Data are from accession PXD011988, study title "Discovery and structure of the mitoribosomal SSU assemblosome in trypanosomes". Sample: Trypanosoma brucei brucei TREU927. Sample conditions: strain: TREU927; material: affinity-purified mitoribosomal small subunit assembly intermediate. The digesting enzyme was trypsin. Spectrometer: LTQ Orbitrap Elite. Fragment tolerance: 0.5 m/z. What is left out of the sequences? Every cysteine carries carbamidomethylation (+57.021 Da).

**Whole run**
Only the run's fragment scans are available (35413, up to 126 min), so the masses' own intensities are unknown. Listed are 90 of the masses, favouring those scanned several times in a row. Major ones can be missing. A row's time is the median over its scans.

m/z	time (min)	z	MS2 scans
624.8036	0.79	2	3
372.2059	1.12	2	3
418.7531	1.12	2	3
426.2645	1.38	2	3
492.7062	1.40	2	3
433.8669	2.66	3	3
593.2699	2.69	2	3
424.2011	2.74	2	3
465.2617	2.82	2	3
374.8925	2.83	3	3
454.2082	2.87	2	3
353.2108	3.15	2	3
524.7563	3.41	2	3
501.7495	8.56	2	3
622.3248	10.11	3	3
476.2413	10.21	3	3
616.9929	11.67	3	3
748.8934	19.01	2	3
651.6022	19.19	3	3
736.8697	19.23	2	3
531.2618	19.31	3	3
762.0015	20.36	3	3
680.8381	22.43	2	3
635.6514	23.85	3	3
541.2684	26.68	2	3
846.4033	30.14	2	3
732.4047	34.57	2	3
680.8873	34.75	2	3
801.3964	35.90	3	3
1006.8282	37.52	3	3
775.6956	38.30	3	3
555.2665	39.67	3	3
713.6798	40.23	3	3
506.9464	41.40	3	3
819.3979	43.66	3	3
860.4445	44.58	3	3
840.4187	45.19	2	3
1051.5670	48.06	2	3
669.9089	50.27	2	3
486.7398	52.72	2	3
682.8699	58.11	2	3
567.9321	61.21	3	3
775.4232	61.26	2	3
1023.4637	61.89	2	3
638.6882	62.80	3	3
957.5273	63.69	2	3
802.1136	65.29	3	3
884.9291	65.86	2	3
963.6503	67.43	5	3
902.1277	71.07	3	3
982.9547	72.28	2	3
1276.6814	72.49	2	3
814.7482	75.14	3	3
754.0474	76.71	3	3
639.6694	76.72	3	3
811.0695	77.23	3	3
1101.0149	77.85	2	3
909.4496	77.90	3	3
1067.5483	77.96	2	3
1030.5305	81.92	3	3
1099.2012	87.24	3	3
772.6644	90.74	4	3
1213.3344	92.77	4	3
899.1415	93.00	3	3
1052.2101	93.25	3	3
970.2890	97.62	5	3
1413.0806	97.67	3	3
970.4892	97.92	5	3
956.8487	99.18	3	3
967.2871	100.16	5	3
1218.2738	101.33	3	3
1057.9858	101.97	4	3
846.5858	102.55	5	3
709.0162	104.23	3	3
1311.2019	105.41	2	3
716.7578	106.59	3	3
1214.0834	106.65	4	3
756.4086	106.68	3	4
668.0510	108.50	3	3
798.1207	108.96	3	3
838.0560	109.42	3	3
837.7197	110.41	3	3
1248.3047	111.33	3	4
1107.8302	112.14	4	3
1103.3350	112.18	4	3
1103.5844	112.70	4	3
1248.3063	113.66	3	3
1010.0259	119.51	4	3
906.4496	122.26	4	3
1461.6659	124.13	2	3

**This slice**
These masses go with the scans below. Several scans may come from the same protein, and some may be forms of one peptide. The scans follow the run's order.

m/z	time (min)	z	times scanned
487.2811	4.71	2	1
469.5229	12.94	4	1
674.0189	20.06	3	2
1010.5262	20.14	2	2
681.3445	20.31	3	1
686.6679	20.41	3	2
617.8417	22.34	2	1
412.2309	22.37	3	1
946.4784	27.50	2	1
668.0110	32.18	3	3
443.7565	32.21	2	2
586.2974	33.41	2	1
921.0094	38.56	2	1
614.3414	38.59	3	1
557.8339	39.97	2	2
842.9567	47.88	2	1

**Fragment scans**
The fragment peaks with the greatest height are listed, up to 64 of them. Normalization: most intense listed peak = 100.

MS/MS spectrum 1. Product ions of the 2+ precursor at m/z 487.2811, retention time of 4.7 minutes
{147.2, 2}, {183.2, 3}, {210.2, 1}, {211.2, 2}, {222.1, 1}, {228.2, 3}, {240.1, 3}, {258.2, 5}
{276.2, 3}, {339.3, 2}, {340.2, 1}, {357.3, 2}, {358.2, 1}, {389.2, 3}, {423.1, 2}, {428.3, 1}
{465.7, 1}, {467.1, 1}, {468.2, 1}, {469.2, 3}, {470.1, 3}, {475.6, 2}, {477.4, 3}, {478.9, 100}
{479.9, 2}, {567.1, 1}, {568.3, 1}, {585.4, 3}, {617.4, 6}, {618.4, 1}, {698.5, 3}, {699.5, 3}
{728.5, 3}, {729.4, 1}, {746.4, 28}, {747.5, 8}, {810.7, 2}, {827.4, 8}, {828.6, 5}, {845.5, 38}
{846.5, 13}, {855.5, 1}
Matched peaks: {"y1": 147.2, "y2": 276.2, "y3": 389.2, "y5": 617.4, "y6": 746.4, "y7": 845.5, "b2": 228.2, "b3": 357.3, "b5": 585.4, "b6": 698.5, "y2-H2O": 258.2, "y6-H2O": 728.5, "b2-H2O": 210.2, "b2-NH3": 211.2, "b3-H2O": 339.3, "b4-NH3": 469.2, "y5 isotope": 618.4, "y6 isotope": 747.5, "y7 isotope": 846.5}
Suggested sequence: KVEEVLEK - very high

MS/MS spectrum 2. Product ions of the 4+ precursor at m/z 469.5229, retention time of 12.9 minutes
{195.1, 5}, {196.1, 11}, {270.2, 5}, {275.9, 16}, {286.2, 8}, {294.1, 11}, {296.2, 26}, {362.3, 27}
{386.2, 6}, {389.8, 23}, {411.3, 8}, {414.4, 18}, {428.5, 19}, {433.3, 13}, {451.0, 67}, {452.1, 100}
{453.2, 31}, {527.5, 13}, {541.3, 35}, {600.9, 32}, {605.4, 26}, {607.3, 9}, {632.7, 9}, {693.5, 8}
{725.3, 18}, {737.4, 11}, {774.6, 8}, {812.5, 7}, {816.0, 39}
Matched peaks: no assignments
Suggested sequence: no peptide assigned

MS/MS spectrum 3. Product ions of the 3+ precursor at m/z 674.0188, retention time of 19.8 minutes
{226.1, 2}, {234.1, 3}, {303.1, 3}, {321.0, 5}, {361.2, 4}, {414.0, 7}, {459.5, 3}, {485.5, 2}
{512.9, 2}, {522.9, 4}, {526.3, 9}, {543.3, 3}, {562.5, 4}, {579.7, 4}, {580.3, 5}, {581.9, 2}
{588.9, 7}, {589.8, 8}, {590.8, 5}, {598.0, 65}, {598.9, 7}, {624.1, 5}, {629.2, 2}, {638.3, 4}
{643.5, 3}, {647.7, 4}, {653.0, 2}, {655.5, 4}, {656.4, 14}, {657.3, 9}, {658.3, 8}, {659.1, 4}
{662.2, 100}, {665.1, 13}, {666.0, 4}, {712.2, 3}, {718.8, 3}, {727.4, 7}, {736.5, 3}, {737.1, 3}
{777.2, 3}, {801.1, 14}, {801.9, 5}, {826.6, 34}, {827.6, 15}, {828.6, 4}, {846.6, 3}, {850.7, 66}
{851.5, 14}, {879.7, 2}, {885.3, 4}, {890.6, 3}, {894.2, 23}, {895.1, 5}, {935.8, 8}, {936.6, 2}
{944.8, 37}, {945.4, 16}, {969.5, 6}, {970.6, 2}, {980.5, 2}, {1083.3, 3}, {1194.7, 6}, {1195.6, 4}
Matched peaks: {"y2": 234.1, "y3": 321.0, "y9": 969.5, "y11": 1194.7, "y11++": 598.0, "b6": 656.4, "b7": 727.4, "b8": 826.6, "b10++": 526.3, "b14++": 736.5, "b15++": 801.1, "b16++": 850.7, "b17++": 894.2, "b18++": 944.8, "y3-H2O": 303.1, "b8 isotope": 827.6, "y9 isotope": 970.6, "y11 isotope": 1195.6}
Suggested sequence: KQQLASAVPQPSHVEVSTN - very high

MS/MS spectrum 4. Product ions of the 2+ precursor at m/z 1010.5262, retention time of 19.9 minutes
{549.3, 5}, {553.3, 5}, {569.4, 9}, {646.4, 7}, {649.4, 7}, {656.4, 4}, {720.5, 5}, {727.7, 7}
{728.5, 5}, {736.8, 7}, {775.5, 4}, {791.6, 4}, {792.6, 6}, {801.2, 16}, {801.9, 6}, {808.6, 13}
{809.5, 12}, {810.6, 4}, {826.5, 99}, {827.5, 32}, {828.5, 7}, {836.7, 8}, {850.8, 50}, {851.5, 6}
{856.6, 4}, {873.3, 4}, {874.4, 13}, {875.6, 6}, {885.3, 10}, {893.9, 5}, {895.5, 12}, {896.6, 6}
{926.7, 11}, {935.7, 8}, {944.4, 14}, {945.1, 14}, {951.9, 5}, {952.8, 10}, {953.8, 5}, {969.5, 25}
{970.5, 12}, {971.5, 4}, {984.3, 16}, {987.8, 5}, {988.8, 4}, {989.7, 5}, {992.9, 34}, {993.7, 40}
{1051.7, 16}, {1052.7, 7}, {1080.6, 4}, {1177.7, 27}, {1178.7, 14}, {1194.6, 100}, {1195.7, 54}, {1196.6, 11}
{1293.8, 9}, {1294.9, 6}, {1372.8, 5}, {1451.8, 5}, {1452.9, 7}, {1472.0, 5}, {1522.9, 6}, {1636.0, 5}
Same neutral mass as scan 3, in a different charge state and at about the same time. The peaks in common include that scan's b6, b8, b15++, b16++, y9 and y11.
Matched peaks: {"y5": 549.3, "y9": 969.5, "y11": 1194.6, "y12": 1293.8, "y14": 1451.8, "y15": 1522.9, "y16": 1636.0, "b5": 569.4, "b6": 656.4, "b8": 826.5, "b10": 1051.7, "b13": 1372.8, "b15++": 801.2, "b16++": 850.8, "y10-NH3": 1080.6, "y11-NH3": 1177.7, "b8-H2O": 808.6, "b18-H2O++": 935.7, "b8 isotope": 827.5, "y9 isotope": 970.5, "b10 isotope": 1052.7, "y11-NH3 isotope": 1178.7, "y11 isotope": 1195.7, "y12 isotope": 1294.9}
Suggested sequence: KQQLASAVPQPSHVEVSTN - very high

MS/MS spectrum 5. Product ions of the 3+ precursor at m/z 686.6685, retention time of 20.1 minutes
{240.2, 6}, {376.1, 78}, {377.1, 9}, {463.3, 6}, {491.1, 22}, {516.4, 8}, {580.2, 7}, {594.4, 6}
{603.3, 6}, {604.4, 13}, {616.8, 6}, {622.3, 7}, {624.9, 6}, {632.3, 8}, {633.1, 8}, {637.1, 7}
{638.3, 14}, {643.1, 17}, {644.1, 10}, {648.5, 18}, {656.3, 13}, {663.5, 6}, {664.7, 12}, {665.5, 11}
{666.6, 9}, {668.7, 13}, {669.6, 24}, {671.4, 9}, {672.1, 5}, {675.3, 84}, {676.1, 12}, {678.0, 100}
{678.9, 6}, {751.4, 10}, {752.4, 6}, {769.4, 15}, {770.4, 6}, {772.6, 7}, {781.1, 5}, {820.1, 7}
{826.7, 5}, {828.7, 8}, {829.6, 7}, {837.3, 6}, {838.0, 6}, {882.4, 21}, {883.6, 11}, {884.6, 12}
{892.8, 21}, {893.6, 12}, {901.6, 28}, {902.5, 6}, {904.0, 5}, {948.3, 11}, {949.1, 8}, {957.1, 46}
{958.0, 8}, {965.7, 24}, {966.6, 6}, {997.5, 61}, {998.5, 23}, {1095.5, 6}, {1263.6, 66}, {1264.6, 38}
Matched peaks: no assignments
Suggested sequence: no peptide assigned

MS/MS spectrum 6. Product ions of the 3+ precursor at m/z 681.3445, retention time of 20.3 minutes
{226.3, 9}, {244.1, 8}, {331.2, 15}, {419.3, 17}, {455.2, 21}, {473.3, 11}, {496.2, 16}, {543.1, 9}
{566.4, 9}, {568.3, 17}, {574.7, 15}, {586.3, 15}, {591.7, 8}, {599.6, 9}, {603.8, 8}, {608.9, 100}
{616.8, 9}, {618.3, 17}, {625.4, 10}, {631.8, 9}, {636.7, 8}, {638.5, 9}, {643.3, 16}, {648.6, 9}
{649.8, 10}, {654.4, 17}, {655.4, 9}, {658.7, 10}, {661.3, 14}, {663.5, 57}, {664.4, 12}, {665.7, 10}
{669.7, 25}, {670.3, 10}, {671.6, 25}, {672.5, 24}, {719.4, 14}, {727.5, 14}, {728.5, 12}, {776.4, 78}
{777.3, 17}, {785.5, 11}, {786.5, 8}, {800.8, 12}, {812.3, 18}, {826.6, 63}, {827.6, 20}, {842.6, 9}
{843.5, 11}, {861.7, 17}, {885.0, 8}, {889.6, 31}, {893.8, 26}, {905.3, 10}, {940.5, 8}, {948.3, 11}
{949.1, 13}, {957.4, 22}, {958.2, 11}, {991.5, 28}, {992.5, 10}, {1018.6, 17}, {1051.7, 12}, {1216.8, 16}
Relative to scan 4, this peptide measures about 21.97 Da heavier. Shared peaks include that scan's b8 and b10. Shifted by that mass, divided by the ion's charge: that scan's b15++ to 812.3, b16++ to 861.7, y9 to 991.5, y11 to 1216.8.
Matched peaks: {"y6": 670.3, "y9": 991.5, "y9++": 496.2, "y11": 1216.8, "y11++": 608.9, "y12++": 658.7, "y17++": 893.8, "b7": 727.5, "b8": 826.6, "b10": 1051.7, "b12++": 618.3, "b15++": 812.3, "b16++": 861.7, "b17++": 905.3, "b6-H2O": 638.5, "b8 isotope": 827.6, "y9 isotope": 992.5}
Suggested sequence: KQQLASAVPQPSHVEVSTN plus a sodium ion in place of a proton (+21.982 Da), site not determined - high

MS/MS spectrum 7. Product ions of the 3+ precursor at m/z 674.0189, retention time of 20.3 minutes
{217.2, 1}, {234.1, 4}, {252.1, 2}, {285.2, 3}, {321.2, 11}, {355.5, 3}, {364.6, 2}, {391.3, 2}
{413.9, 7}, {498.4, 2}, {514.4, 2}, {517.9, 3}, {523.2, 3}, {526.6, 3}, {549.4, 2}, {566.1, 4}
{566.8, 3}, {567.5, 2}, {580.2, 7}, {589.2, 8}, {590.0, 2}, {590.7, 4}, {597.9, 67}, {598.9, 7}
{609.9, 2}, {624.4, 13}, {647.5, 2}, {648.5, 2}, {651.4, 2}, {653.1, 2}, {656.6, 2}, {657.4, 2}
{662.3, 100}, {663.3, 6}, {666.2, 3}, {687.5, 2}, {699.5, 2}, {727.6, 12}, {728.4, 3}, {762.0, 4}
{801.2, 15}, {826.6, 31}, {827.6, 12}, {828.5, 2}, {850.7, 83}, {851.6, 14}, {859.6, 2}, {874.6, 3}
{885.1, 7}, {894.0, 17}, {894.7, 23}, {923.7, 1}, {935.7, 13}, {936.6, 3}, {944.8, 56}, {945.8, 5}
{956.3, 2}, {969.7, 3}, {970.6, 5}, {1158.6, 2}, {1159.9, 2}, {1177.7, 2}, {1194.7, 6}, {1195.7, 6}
The same precursor as scan 3. The peaks in common include scan 3's b16++, b17++, b18++, y2, y3, y9, y11 and y11++.
Matched peaks: {"y2": 234.1, "y3": 321.2, "y9": 969.7, "y11": 1194.7, "y11++": 597.9, "y15++": 762.0, "b6": 656.6, "b7": 727.6, "b8": 826.6, "b8++": 413.9, "b10++": 526.6, "b15++": 801.2, "b16++": 850.7, "b17++": 894.0, "b18++": 944.8, "y11-NH3": 1177.7, "b17-H2O++": 885.1, "b18-H2O++": 935.7, "b18-H2O+++ or b18-NH3+++": 624.4, "b7 isotope": 728.4, "b8 isotope": 827.6}
Suggested sequence: KQQLASAVPQPSHVEVSTN - very high

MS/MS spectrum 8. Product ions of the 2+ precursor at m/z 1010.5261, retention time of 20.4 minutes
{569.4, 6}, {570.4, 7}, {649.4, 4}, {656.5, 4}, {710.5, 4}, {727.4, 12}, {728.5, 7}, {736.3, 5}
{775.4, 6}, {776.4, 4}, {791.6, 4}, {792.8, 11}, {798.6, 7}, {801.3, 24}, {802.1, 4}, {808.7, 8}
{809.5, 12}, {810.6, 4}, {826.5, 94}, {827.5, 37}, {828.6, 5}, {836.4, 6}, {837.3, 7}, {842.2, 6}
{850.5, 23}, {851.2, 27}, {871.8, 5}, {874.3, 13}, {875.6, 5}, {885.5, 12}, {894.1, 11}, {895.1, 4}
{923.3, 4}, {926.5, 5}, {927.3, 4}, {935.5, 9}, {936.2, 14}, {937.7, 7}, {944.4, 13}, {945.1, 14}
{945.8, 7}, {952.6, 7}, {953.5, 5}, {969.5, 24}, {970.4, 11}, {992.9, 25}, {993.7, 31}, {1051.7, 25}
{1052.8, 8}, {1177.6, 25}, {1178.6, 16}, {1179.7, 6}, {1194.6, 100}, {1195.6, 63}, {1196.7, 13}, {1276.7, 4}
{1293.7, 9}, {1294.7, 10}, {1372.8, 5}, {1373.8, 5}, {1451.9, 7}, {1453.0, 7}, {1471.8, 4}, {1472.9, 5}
Same precursor as scan 4. Recurring here: that scan's b6, b8, b10, b13, b16++, y9, y11 and y12.
Matched peaks: {"y9": 969.5, "y11": 1194.6, "y12": 1293.7, "b5": 569.4, "b6": 656.5, "b7": 727.4, "b8": 826.5, "b10": 1051.7, "b13": 1372.8, "b14": 1471.8, "b16++": 850.5, "b17++": 894.1, "y9-NH3": 952.6, "y11-NH3": 1177.6, "y12-NH3": 1276.7, "b7-NH3": 710.5, "b8-NH3": 809.5, "a8": 798.6, "b7 isotope": 728.5, "b8-NH3 isotope": 810.6, "b8 isotope": 827.5, "y9-NH3 isotope": 953.5, "y9 isotope": 970.4, "b10 isotope": 1052.8, "y11-NH3 isotope": 1178.6, "y11 isotope": 1195.6, "b13 isotope": 1373.8, "b14 isotope": 1472.9}
Suggested sequence: KQQLASAVPQPSHVEVSTN - very high

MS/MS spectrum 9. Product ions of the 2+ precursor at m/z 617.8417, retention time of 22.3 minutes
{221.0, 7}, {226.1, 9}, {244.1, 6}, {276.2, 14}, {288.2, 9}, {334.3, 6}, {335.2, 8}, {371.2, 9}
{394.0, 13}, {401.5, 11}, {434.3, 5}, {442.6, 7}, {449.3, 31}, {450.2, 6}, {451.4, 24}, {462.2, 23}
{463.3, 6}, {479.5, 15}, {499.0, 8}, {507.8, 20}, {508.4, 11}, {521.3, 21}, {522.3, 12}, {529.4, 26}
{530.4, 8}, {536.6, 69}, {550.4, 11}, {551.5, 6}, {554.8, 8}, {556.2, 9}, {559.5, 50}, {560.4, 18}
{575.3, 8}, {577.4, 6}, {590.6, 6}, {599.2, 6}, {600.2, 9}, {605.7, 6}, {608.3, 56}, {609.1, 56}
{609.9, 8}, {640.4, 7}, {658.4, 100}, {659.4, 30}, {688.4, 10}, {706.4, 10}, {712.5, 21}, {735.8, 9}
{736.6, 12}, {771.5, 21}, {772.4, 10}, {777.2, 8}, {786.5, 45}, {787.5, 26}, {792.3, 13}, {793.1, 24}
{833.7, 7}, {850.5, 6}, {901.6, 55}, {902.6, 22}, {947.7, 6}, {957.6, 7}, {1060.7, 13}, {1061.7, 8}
Matched peaks: {"y2": 288.2, "y3": 401.5, "y4": 529.4, "y5": 658.4, "y6": 786.5, "y6++": 394.0, "y7": 901.6, "y7++": 451.4, "y8++": 507.8, "y9++": 536.6, "b2": 221.0, "b3": 334.3, "b4": 449.3, "b5": 577.4, "b6": 706.4, "b8": 947.7, "b9": 1060.7, "y5-H2O": 640.4, "b6-H2O": 688.4, "p-H2O++": 609.1, "b4 isotope": 450.2, "y4 isotope": 530.4, "y5 isotope": 659.4, "y6 isotope": 787.5, "y7 isotope": 902.6, "b9 isotope": 1061.7}
Suggested sequence: YGIDKEQLLR - very high

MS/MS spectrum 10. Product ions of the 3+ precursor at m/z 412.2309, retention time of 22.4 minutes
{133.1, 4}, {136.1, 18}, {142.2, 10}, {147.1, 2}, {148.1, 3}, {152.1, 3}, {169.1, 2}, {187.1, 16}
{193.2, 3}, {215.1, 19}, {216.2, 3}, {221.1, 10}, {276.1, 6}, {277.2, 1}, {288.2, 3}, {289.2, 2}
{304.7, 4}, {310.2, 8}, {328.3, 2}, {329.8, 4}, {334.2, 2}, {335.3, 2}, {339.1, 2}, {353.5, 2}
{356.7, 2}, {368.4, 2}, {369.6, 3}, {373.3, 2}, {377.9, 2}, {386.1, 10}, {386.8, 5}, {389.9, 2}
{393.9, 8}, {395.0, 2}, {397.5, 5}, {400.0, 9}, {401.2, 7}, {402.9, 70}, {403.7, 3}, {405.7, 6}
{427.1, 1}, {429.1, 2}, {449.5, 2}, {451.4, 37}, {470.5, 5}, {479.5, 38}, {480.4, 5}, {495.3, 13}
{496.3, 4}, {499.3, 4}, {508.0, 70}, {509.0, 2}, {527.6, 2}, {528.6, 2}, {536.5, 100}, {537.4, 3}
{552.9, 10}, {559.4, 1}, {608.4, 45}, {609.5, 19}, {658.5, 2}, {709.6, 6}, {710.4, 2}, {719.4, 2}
The same neutral mass as scan 9, at another charge and at about the same time. Shared peaks include that scan's b2, b3, y2, y6++, y7++, y8++ and y9++.
Matched peaks: {"y2": 288.2, "y5++": 329.8, "y6++": 393.9, "y7++": 451.4, "y8++": 508.0, "y9++": 536.5, "b2": 221.1, "b3": 334.2, "a2": 193.2, "immonium Y": 136.1}
Suggested sequence: YGIDKEQLLR - very high

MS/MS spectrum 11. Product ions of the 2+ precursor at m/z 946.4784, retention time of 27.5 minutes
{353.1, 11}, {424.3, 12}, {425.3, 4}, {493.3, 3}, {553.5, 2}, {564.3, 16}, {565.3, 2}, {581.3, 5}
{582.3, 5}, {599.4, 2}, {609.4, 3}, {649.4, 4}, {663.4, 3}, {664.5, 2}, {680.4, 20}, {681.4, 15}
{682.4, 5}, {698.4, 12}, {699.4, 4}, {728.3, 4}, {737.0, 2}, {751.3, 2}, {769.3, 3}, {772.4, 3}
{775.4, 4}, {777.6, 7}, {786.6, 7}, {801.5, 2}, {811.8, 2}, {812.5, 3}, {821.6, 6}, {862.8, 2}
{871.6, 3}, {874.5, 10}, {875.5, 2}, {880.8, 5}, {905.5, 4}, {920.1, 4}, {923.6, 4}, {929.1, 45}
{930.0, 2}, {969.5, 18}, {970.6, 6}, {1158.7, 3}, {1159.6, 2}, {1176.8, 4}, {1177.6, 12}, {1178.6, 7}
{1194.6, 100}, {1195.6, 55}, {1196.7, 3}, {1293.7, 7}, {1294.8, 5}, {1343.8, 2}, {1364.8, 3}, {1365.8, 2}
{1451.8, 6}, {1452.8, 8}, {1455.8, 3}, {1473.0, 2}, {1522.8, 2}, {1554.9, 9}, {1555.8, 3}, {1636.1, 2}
Compared with scan 3, this peptide measures about 128.09 Da lighter. The peaks in common include that scan's y9 and y11. Moved by the same mass: scan 3's b7 to 599.4 (b6 here), b8 to 698.4 (b7 here).
Matched peaks: {"y9": 969.5, "y11": 1194.6, "y12": 1293.7, "y13": 1364.8, "y14": 1451.8, "y15": 1522.8, "b6": 599.4, "b7": 698.4, "b9": 923.6, "b13": 1343.8, "y11-NH3": 1177.6, "b4-NH3": 424.3, "b6-H2O": 581.3, "b7-H2O": 680.4, "b9-H2O": 905.5, "b14-NH3": 1455.8, "b15-NH3": 1554.9, "b4-NH3 isotope": 425.3, "b7 isotope": 699.4, "y9 isotope": 970.6, "y11-NH3 isotope": 1178.6, "y11 isotope": 1195.6, "y12 isotope": 1294.8, "y13 isotope": 1365.8, "b15-NH3 isotope": 1555.8}
Suggested sequence: QQLASAVPQPSHVEVSTN - very high

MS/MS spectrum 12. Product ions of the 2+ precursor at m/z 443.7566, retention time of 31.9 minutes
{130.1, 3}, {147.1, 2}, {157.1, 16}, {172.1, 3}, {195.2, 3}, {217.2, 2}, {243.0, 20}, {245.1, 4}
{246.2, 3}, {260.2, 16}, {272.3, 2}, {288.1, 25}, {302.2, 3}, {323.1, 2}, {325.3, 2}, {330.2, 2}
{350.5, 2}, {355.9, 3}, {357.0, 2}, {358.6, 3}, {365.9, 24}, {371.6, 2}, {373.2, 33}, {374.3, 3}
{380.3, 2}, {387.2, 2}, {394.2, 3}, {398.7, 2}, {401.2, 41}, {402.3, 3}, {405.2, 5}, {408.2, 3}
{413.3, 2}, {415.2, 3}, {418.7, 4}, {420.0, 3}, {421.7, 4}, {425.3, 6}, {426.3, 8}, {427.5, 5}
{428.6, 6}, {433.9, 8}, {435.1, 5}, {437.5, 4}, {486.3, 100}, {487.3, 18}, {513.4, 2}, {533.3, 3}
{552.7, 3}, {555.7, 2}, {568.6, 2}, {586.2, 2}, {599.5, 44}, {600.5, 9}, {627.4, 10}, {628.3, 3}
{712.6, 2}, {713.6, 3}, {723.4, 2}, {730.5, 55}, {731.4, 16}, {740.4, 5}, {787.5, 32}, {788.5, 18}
Matched peaks: {"y1": 147.1, "y4": 486.3, "y5": 599.5, "y6": 730.5, "y6++": 365.9, "y7": 787.5, "y7++": 394.2, "b2": 157.1, "b3": 288.1, "b4": 401.2, "b6": 627.4, "b7": 740.4, "y1-NH3": 130.1, "y2 or a3": 260.2, "b4 isotope": 402.3, "y4 isotope": 487.3, "y5 isotope": 600.5, "b6 isotope": 628.3, "y6 isotope": 731.4, "y7 isotope": 788.5}
Suggested sequence: VGMLPELK - very high

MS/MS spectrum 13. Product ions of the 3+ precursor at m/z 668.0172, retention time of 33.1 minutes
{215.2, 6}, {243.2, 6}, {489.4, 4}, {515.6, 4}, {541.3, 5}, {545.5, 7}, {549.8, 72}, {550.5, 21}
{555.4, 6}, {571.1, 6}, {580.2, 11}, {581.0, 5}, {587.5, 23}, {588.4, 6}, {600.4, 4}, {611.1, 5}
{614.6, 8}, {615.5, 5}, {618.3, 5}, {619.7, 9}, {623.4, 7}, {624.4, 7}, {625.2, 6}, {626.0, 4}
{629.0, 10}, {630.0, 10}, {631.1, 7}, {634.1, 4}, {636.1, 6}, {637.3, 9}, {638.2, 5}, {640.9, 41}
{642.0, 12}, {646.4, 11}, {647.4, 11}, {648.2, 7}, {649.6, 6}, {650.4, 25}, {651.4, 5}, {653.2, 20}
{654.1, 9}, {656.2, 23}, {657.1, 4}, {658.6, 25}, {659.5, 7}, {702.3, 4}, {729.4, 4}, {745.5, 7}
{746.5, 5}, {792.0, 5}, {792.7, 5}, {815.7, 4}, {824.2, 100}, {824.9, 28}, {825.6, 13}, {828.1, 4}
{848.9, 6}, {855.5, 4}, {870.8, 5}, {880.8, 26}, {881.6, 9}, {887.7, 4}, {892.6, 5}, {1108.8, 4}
Matched peaks: {"y10++": 580.2, "y11++": 637.3, "y14++": 824.2, "y14+++": 549.8, "y15++": 880.8, "y15+++": 587.5, "b2": 243.2, "b11++": 629.0, "a2": 215.2}
Suggested sequence: EILPM[Oxidation]EDGKKVEEVLEK - high

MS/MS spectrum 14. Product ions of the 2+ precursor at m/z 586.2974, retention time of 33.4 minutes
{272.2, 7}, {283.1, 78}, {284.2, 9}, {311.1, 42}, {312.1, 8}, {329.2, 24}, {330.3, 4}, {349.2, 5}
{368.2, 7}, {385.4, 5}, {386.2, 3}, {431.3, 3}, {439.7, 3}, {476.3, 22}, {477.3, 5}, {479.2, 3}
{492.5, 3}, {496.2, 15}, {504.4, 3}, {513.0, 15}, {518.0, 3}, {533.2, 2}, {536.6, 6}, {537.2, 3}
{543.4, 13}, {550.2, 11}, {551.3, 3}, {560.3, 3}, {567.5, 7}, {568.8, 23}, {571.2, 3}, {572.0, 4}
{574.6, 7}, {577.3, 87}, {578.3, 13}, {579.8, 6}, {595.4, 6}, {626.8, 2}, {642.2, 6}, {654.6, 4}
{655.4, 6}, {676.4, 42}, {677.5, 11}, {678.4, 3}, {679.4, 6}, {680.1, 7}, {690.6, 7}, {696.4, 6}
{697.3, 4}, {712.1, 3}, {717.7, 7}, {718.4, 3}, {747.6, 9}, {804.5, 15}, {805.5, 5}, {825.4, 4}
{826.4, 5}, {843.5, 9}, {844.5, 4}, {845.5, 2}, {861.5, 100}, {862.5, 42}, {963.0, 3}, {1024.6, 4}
Matched peaks: {"y2": 272.2, "y3": 329.2, "y4": 476.3, "y6": 676.4, "y7": 804.5, "y8": 861.5, "y9": 1024.6, "y9++": 513.0, "b2": 311.1, "b3": 368.2, "b4": 496.2, "b5": 595.4, "b6": 696.4, "y5-NH3": 560.3, "b4-NH3": 479.2, "b6-NH3": 679.4, "b7-H2O": 825.4, "b7-NH3": 826.4, "a2": 283.1, "b7 or y8-H2O": 843.5, "y4 isotope": 477.3, "y6 isotope": 677.5, "b6 isotope": 697.3, "y7 isotope": 805.5, "y8 isotope": 862.5}
Suggested sequence: FYGQVTFGPR - very high

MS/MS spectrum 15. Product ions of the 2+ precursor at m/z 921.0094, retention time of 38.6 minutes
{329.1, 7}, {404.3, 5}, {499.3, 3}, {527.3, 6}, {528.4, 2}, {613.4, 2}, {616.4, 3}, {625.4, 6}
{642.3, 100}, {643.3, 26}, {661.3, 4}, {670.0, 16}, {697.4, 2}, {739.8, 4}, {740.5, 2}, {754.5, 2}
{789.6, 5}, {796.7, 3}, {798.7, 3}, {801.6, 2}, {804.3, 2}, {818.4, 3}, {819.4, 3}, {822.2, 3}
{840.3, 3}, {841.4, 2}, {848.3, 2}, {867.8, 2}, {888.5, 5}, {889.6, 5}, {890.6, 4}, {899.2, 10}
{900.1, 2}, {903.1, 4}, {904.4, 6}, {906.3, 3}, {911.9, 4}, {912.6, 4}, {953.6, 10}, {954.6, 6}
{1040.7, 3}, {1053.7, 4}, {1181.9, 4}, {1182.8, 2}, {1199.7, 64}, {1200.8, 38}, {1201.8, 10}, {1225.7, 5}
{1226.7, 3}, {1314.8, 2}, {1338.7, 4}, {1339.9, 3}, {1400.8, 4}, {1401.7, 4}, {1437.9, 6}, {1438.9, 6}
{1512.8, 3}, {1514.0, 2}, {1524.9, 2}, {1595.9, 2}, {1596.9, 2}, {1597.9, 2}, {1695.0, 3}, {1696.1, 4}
Matched peaks: {"y4": 404.3, "y6": 616.4, "y8": 801.6, "y9": 888.5, "y12": 1199.7, "y13": 1314.8, "y15": 1512.8, "b3": 329.1, "b5": 527.3, "b6": 642.3, "b8": 840.3, "b9": 953.6, "b10": 1040.7, "b12": 1225.7, "b13": 1338.7, "b13++": 670.0, "b14": 1437.9, "b15": 1524.9, "b16": 1595.9, "b17": 1695.0, "b6-NH3": 625.4, "a5": 499.3, "b5 isotope": 528.4, "b6 isotope": 643.3, "b8 isotope": 841.4, "b9 isotope": 954.6, "y12 isotope": 1200.8, "b12 isotope": 1226.7, "b13 isotope": 1339.9, "b14 isotope": 1438.9, "y15 isotope": 1514.0, "b16 isotope": 1596.9}
Suggested sequence: RGDVVDPTLSGQLVSAVK - very high

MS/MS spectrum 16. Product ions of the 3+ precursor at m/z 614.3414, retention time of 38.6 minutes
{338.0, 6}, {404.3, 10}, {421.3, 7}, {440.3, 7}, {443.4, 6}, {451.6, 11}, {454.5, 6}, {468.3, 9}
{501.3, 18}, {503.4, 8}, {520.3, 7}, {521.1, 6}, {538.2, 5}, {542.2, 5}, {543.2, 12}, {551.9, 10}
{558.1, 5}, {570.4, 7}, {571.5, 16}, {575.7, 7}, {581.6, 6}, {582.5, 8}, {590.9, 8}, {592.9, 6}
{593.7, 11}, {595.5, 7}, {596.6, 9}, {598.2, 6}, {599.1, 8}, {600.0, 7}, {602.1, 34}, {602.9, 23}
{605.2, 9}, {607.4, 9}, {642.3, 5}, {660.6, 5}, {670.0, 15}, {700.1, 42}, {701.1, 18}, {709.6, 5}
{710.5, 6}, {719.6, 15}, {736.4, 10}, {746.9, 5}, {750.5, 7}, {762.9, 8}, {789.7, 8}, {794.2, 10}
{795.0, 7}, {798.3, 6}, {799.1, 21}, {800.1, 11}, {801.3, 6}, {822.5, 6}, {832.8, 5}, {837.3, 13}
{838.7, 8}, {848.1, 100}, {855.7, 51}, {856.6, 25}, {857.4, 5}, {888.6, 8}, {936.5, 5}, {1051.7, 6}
The same neutral mass as scan 15, in a different charge state and at about the same time. Recurring here: scan 15's b6, b13++, y4 and y9.
Matched peaks: {"y4": 404.3, "y5": 503.4, "y9": 888.6, "y10++": 501.3, "y11++": 551.9, "b6": 642.3, "b13++": 670.0, "b14++": 719.6, "b15++": 762.9, "b17++": 848.1, "b9-H2O++": 468.3, "b16-H2O++": 789.7}
Suggested sequence: RGDVVDPTLSGQLVSAVK - very high

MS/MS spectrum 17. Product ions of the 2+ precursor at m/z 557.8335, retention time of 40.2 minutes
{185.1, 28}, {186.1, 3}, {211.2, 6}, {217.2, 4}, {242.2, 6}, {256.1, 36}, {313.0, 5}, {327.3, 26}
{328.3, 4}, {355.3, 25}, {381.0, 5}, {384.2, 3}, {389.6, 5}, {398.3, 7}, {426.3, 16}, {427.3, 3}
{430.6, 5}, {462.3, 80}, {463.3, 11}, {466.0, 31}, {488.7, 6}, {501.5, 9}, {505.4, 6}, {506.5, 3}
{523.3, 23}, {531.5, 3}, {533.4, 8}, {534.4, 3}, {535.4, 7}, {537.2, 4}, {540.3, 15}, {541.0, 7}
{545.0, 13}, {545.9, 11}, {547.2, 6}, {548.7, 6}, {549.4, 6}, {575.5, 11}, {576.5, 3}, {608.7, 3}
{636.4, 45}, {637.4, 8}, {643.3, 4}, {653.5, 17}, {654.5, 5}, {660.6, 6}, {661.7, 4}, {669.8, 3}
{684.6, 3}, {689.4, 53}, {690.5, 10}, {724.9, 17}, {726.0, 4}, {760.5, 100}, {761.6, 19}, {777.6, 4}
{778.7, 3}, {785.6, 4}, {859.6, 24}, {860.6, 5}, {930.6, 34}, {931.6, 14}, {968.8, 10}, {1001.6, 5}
Matched peaks: {"y4": 462.3, "y5": 575.5, "y6": 689.4, "y7": 760.5, "y8": 859.6, "y9": 930.6, "y9++": 466.0, "y10": 1001.6, "y10++": 501.5, "b2": 185.1, "b3": 256.1, "b4": 355.3, "b5": 426.3, "b6": 540.3, "b7": 653.5, "b10": 968.8, "b6-NH3": 523.3, "b7-NH3": 636.4, "a4": 327.3, "a5": 398.3, "b5 isotope": 427.3, "y4 isotope": 463.3, "y5 isotope": 576.5, "b7-NH3 isotope": 637.4, "b7 isotope": 654.5, "y6 isotope": 690.5, "y7 isotope": 761.6, "y8 isotope": 860.6, "y9 isotope": 931.6}
Suggested sequence: LAAVANLPFAK - very high

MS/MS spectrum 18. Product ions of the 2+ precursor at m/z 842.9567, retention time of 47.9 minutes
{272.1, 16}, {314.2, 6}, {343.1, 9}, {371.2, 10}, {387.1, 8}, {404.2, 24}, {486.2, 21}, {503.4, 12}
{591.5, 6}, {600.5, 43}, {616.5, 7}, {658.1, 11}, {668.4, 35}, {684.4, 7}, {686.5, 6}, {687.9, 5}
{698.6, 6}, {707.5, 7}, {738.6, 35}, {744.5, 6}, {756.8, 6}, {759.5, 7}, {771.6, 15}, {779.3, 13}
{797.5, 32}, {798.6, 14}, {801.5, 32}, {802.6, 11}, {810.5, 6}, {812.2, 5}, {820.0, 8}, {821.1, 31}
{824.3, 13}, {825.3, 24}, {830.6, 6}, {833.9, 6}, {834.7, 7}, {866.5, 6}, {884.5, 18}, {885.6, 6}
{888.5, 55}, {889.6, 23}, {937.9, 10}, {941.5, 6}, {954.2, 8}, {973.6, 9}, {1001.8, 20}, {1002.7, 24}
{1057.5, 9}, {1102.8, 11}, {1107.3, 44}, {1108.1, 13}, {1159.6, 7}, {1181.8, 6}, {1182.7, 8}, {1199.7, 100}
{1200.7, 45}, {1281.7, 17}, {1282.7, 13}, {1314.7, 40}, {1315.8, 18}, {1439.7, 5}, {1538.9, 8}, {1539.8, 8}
Relative to scan 16, this peptide measures about 156.10 Da lighter. Shared peaks include that scan's y4, y5 and y9. Shifted by that mass: scan 16's b6 to 486.2 (b5 here).
Matched peaks: {"y4": 404.2, "y5": 503.4, "y6": 616.5, "y7": 744.5, "y8": 801.5, "y9": 888.5, "y11": 1102.8, "y12": 1199.7, "y12++": 600.5, "y13": 1314.7, "y13++": 658.1, "y14++": 707.5, "b3": 272.1, "b4": 371.2, "b5": 486.2, "b7": 684.4, "b8": 797.5, "b9": 884.5, "b10": 941.5, "b13": 1281.7, "b15": 1439.7, "b16": 1538.9, "y12-H2O": 1181.8, "y12-H2O++": 591.5, "b9-H2O": 866.5, "a4": 343.1, "p-H2O++": 833.9, "b8 isotope": 798.6, "y8 isotope": 802.6, "b9 isotope": 885.6, "y9 isotope": 889.6, "y12 isotope": 1200.7, "b13 isotope": 1282.7, "y13 isotope": 1315.8, "b16 isotope": 1539.8}
Suggested sequence: GDVVDPTLSGQLVSAVK - very high

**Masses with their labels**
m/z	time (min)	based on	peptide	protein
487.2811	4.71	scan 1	KVEEVLEK	Tb06.4F7.280
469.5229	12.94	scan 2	unlabelled	-
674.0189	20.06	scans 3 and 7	KQQLASAVPQPSHVEVSTN	Tb06.4F7.280
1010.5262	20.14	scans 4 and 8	KQQLASAVPQPSHVEVSTN	Tb06.4F7.280
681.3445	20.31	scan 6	KQQLASAVPQPSHVEVSTN and a sodium ion in place of a proton (+21.982 Da), position not fixed by the fragments	Tb06.4F7.280
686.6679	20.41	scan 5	unlabelled	-
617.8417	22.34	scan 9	YGIDKEQLLR	Tb06.4F7.280
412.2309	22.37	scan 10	YGIDKEQLLR	Tb06.4F7.280
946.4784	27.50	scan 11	QQLASAVPQPSHVEVSTN	Tb06.4F7.280
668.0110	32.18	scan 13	EILPM[Oxidation]EDGKKVEEVLEK	Tb06.4F7.280
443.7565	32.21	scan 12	VGMLPELK	Tb07.29K4.740
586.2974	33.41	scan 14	FYGQVTFGPR	Tb07.29K4.740
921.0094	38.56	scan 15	RGDVVDPTLSGQLVSAVK	Tb07.29K4.740
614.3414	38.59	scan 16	RGDVVDPTLSGQLVSAVK	Tb07.29K4.740
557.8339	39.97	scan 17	LAAVANLPFAK	Tb07.29K4.740
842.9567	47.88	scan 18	GDVVDPTLSGQLVSAVK	Tb07.29K4.740

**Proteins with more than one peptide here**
- Scans 1, 3, 4, 6, 7, 8, 9, 10, 11 and 13: 5 peptides of 39S ribosomal protein L28, mitochondrial (Tb06.4F7.280, Q586A2). These scans cover residues 187-213 and 223-241 of its 241 residues.
- Scans 12, 14, 15, 16, 17 and 18: 5 peptides of Uncharacterized protein (Tb07.29K4.740, Q57VQ9). These scans cover residues 146-155, 187-197, 201-208 and 214-231 of its 250 residues.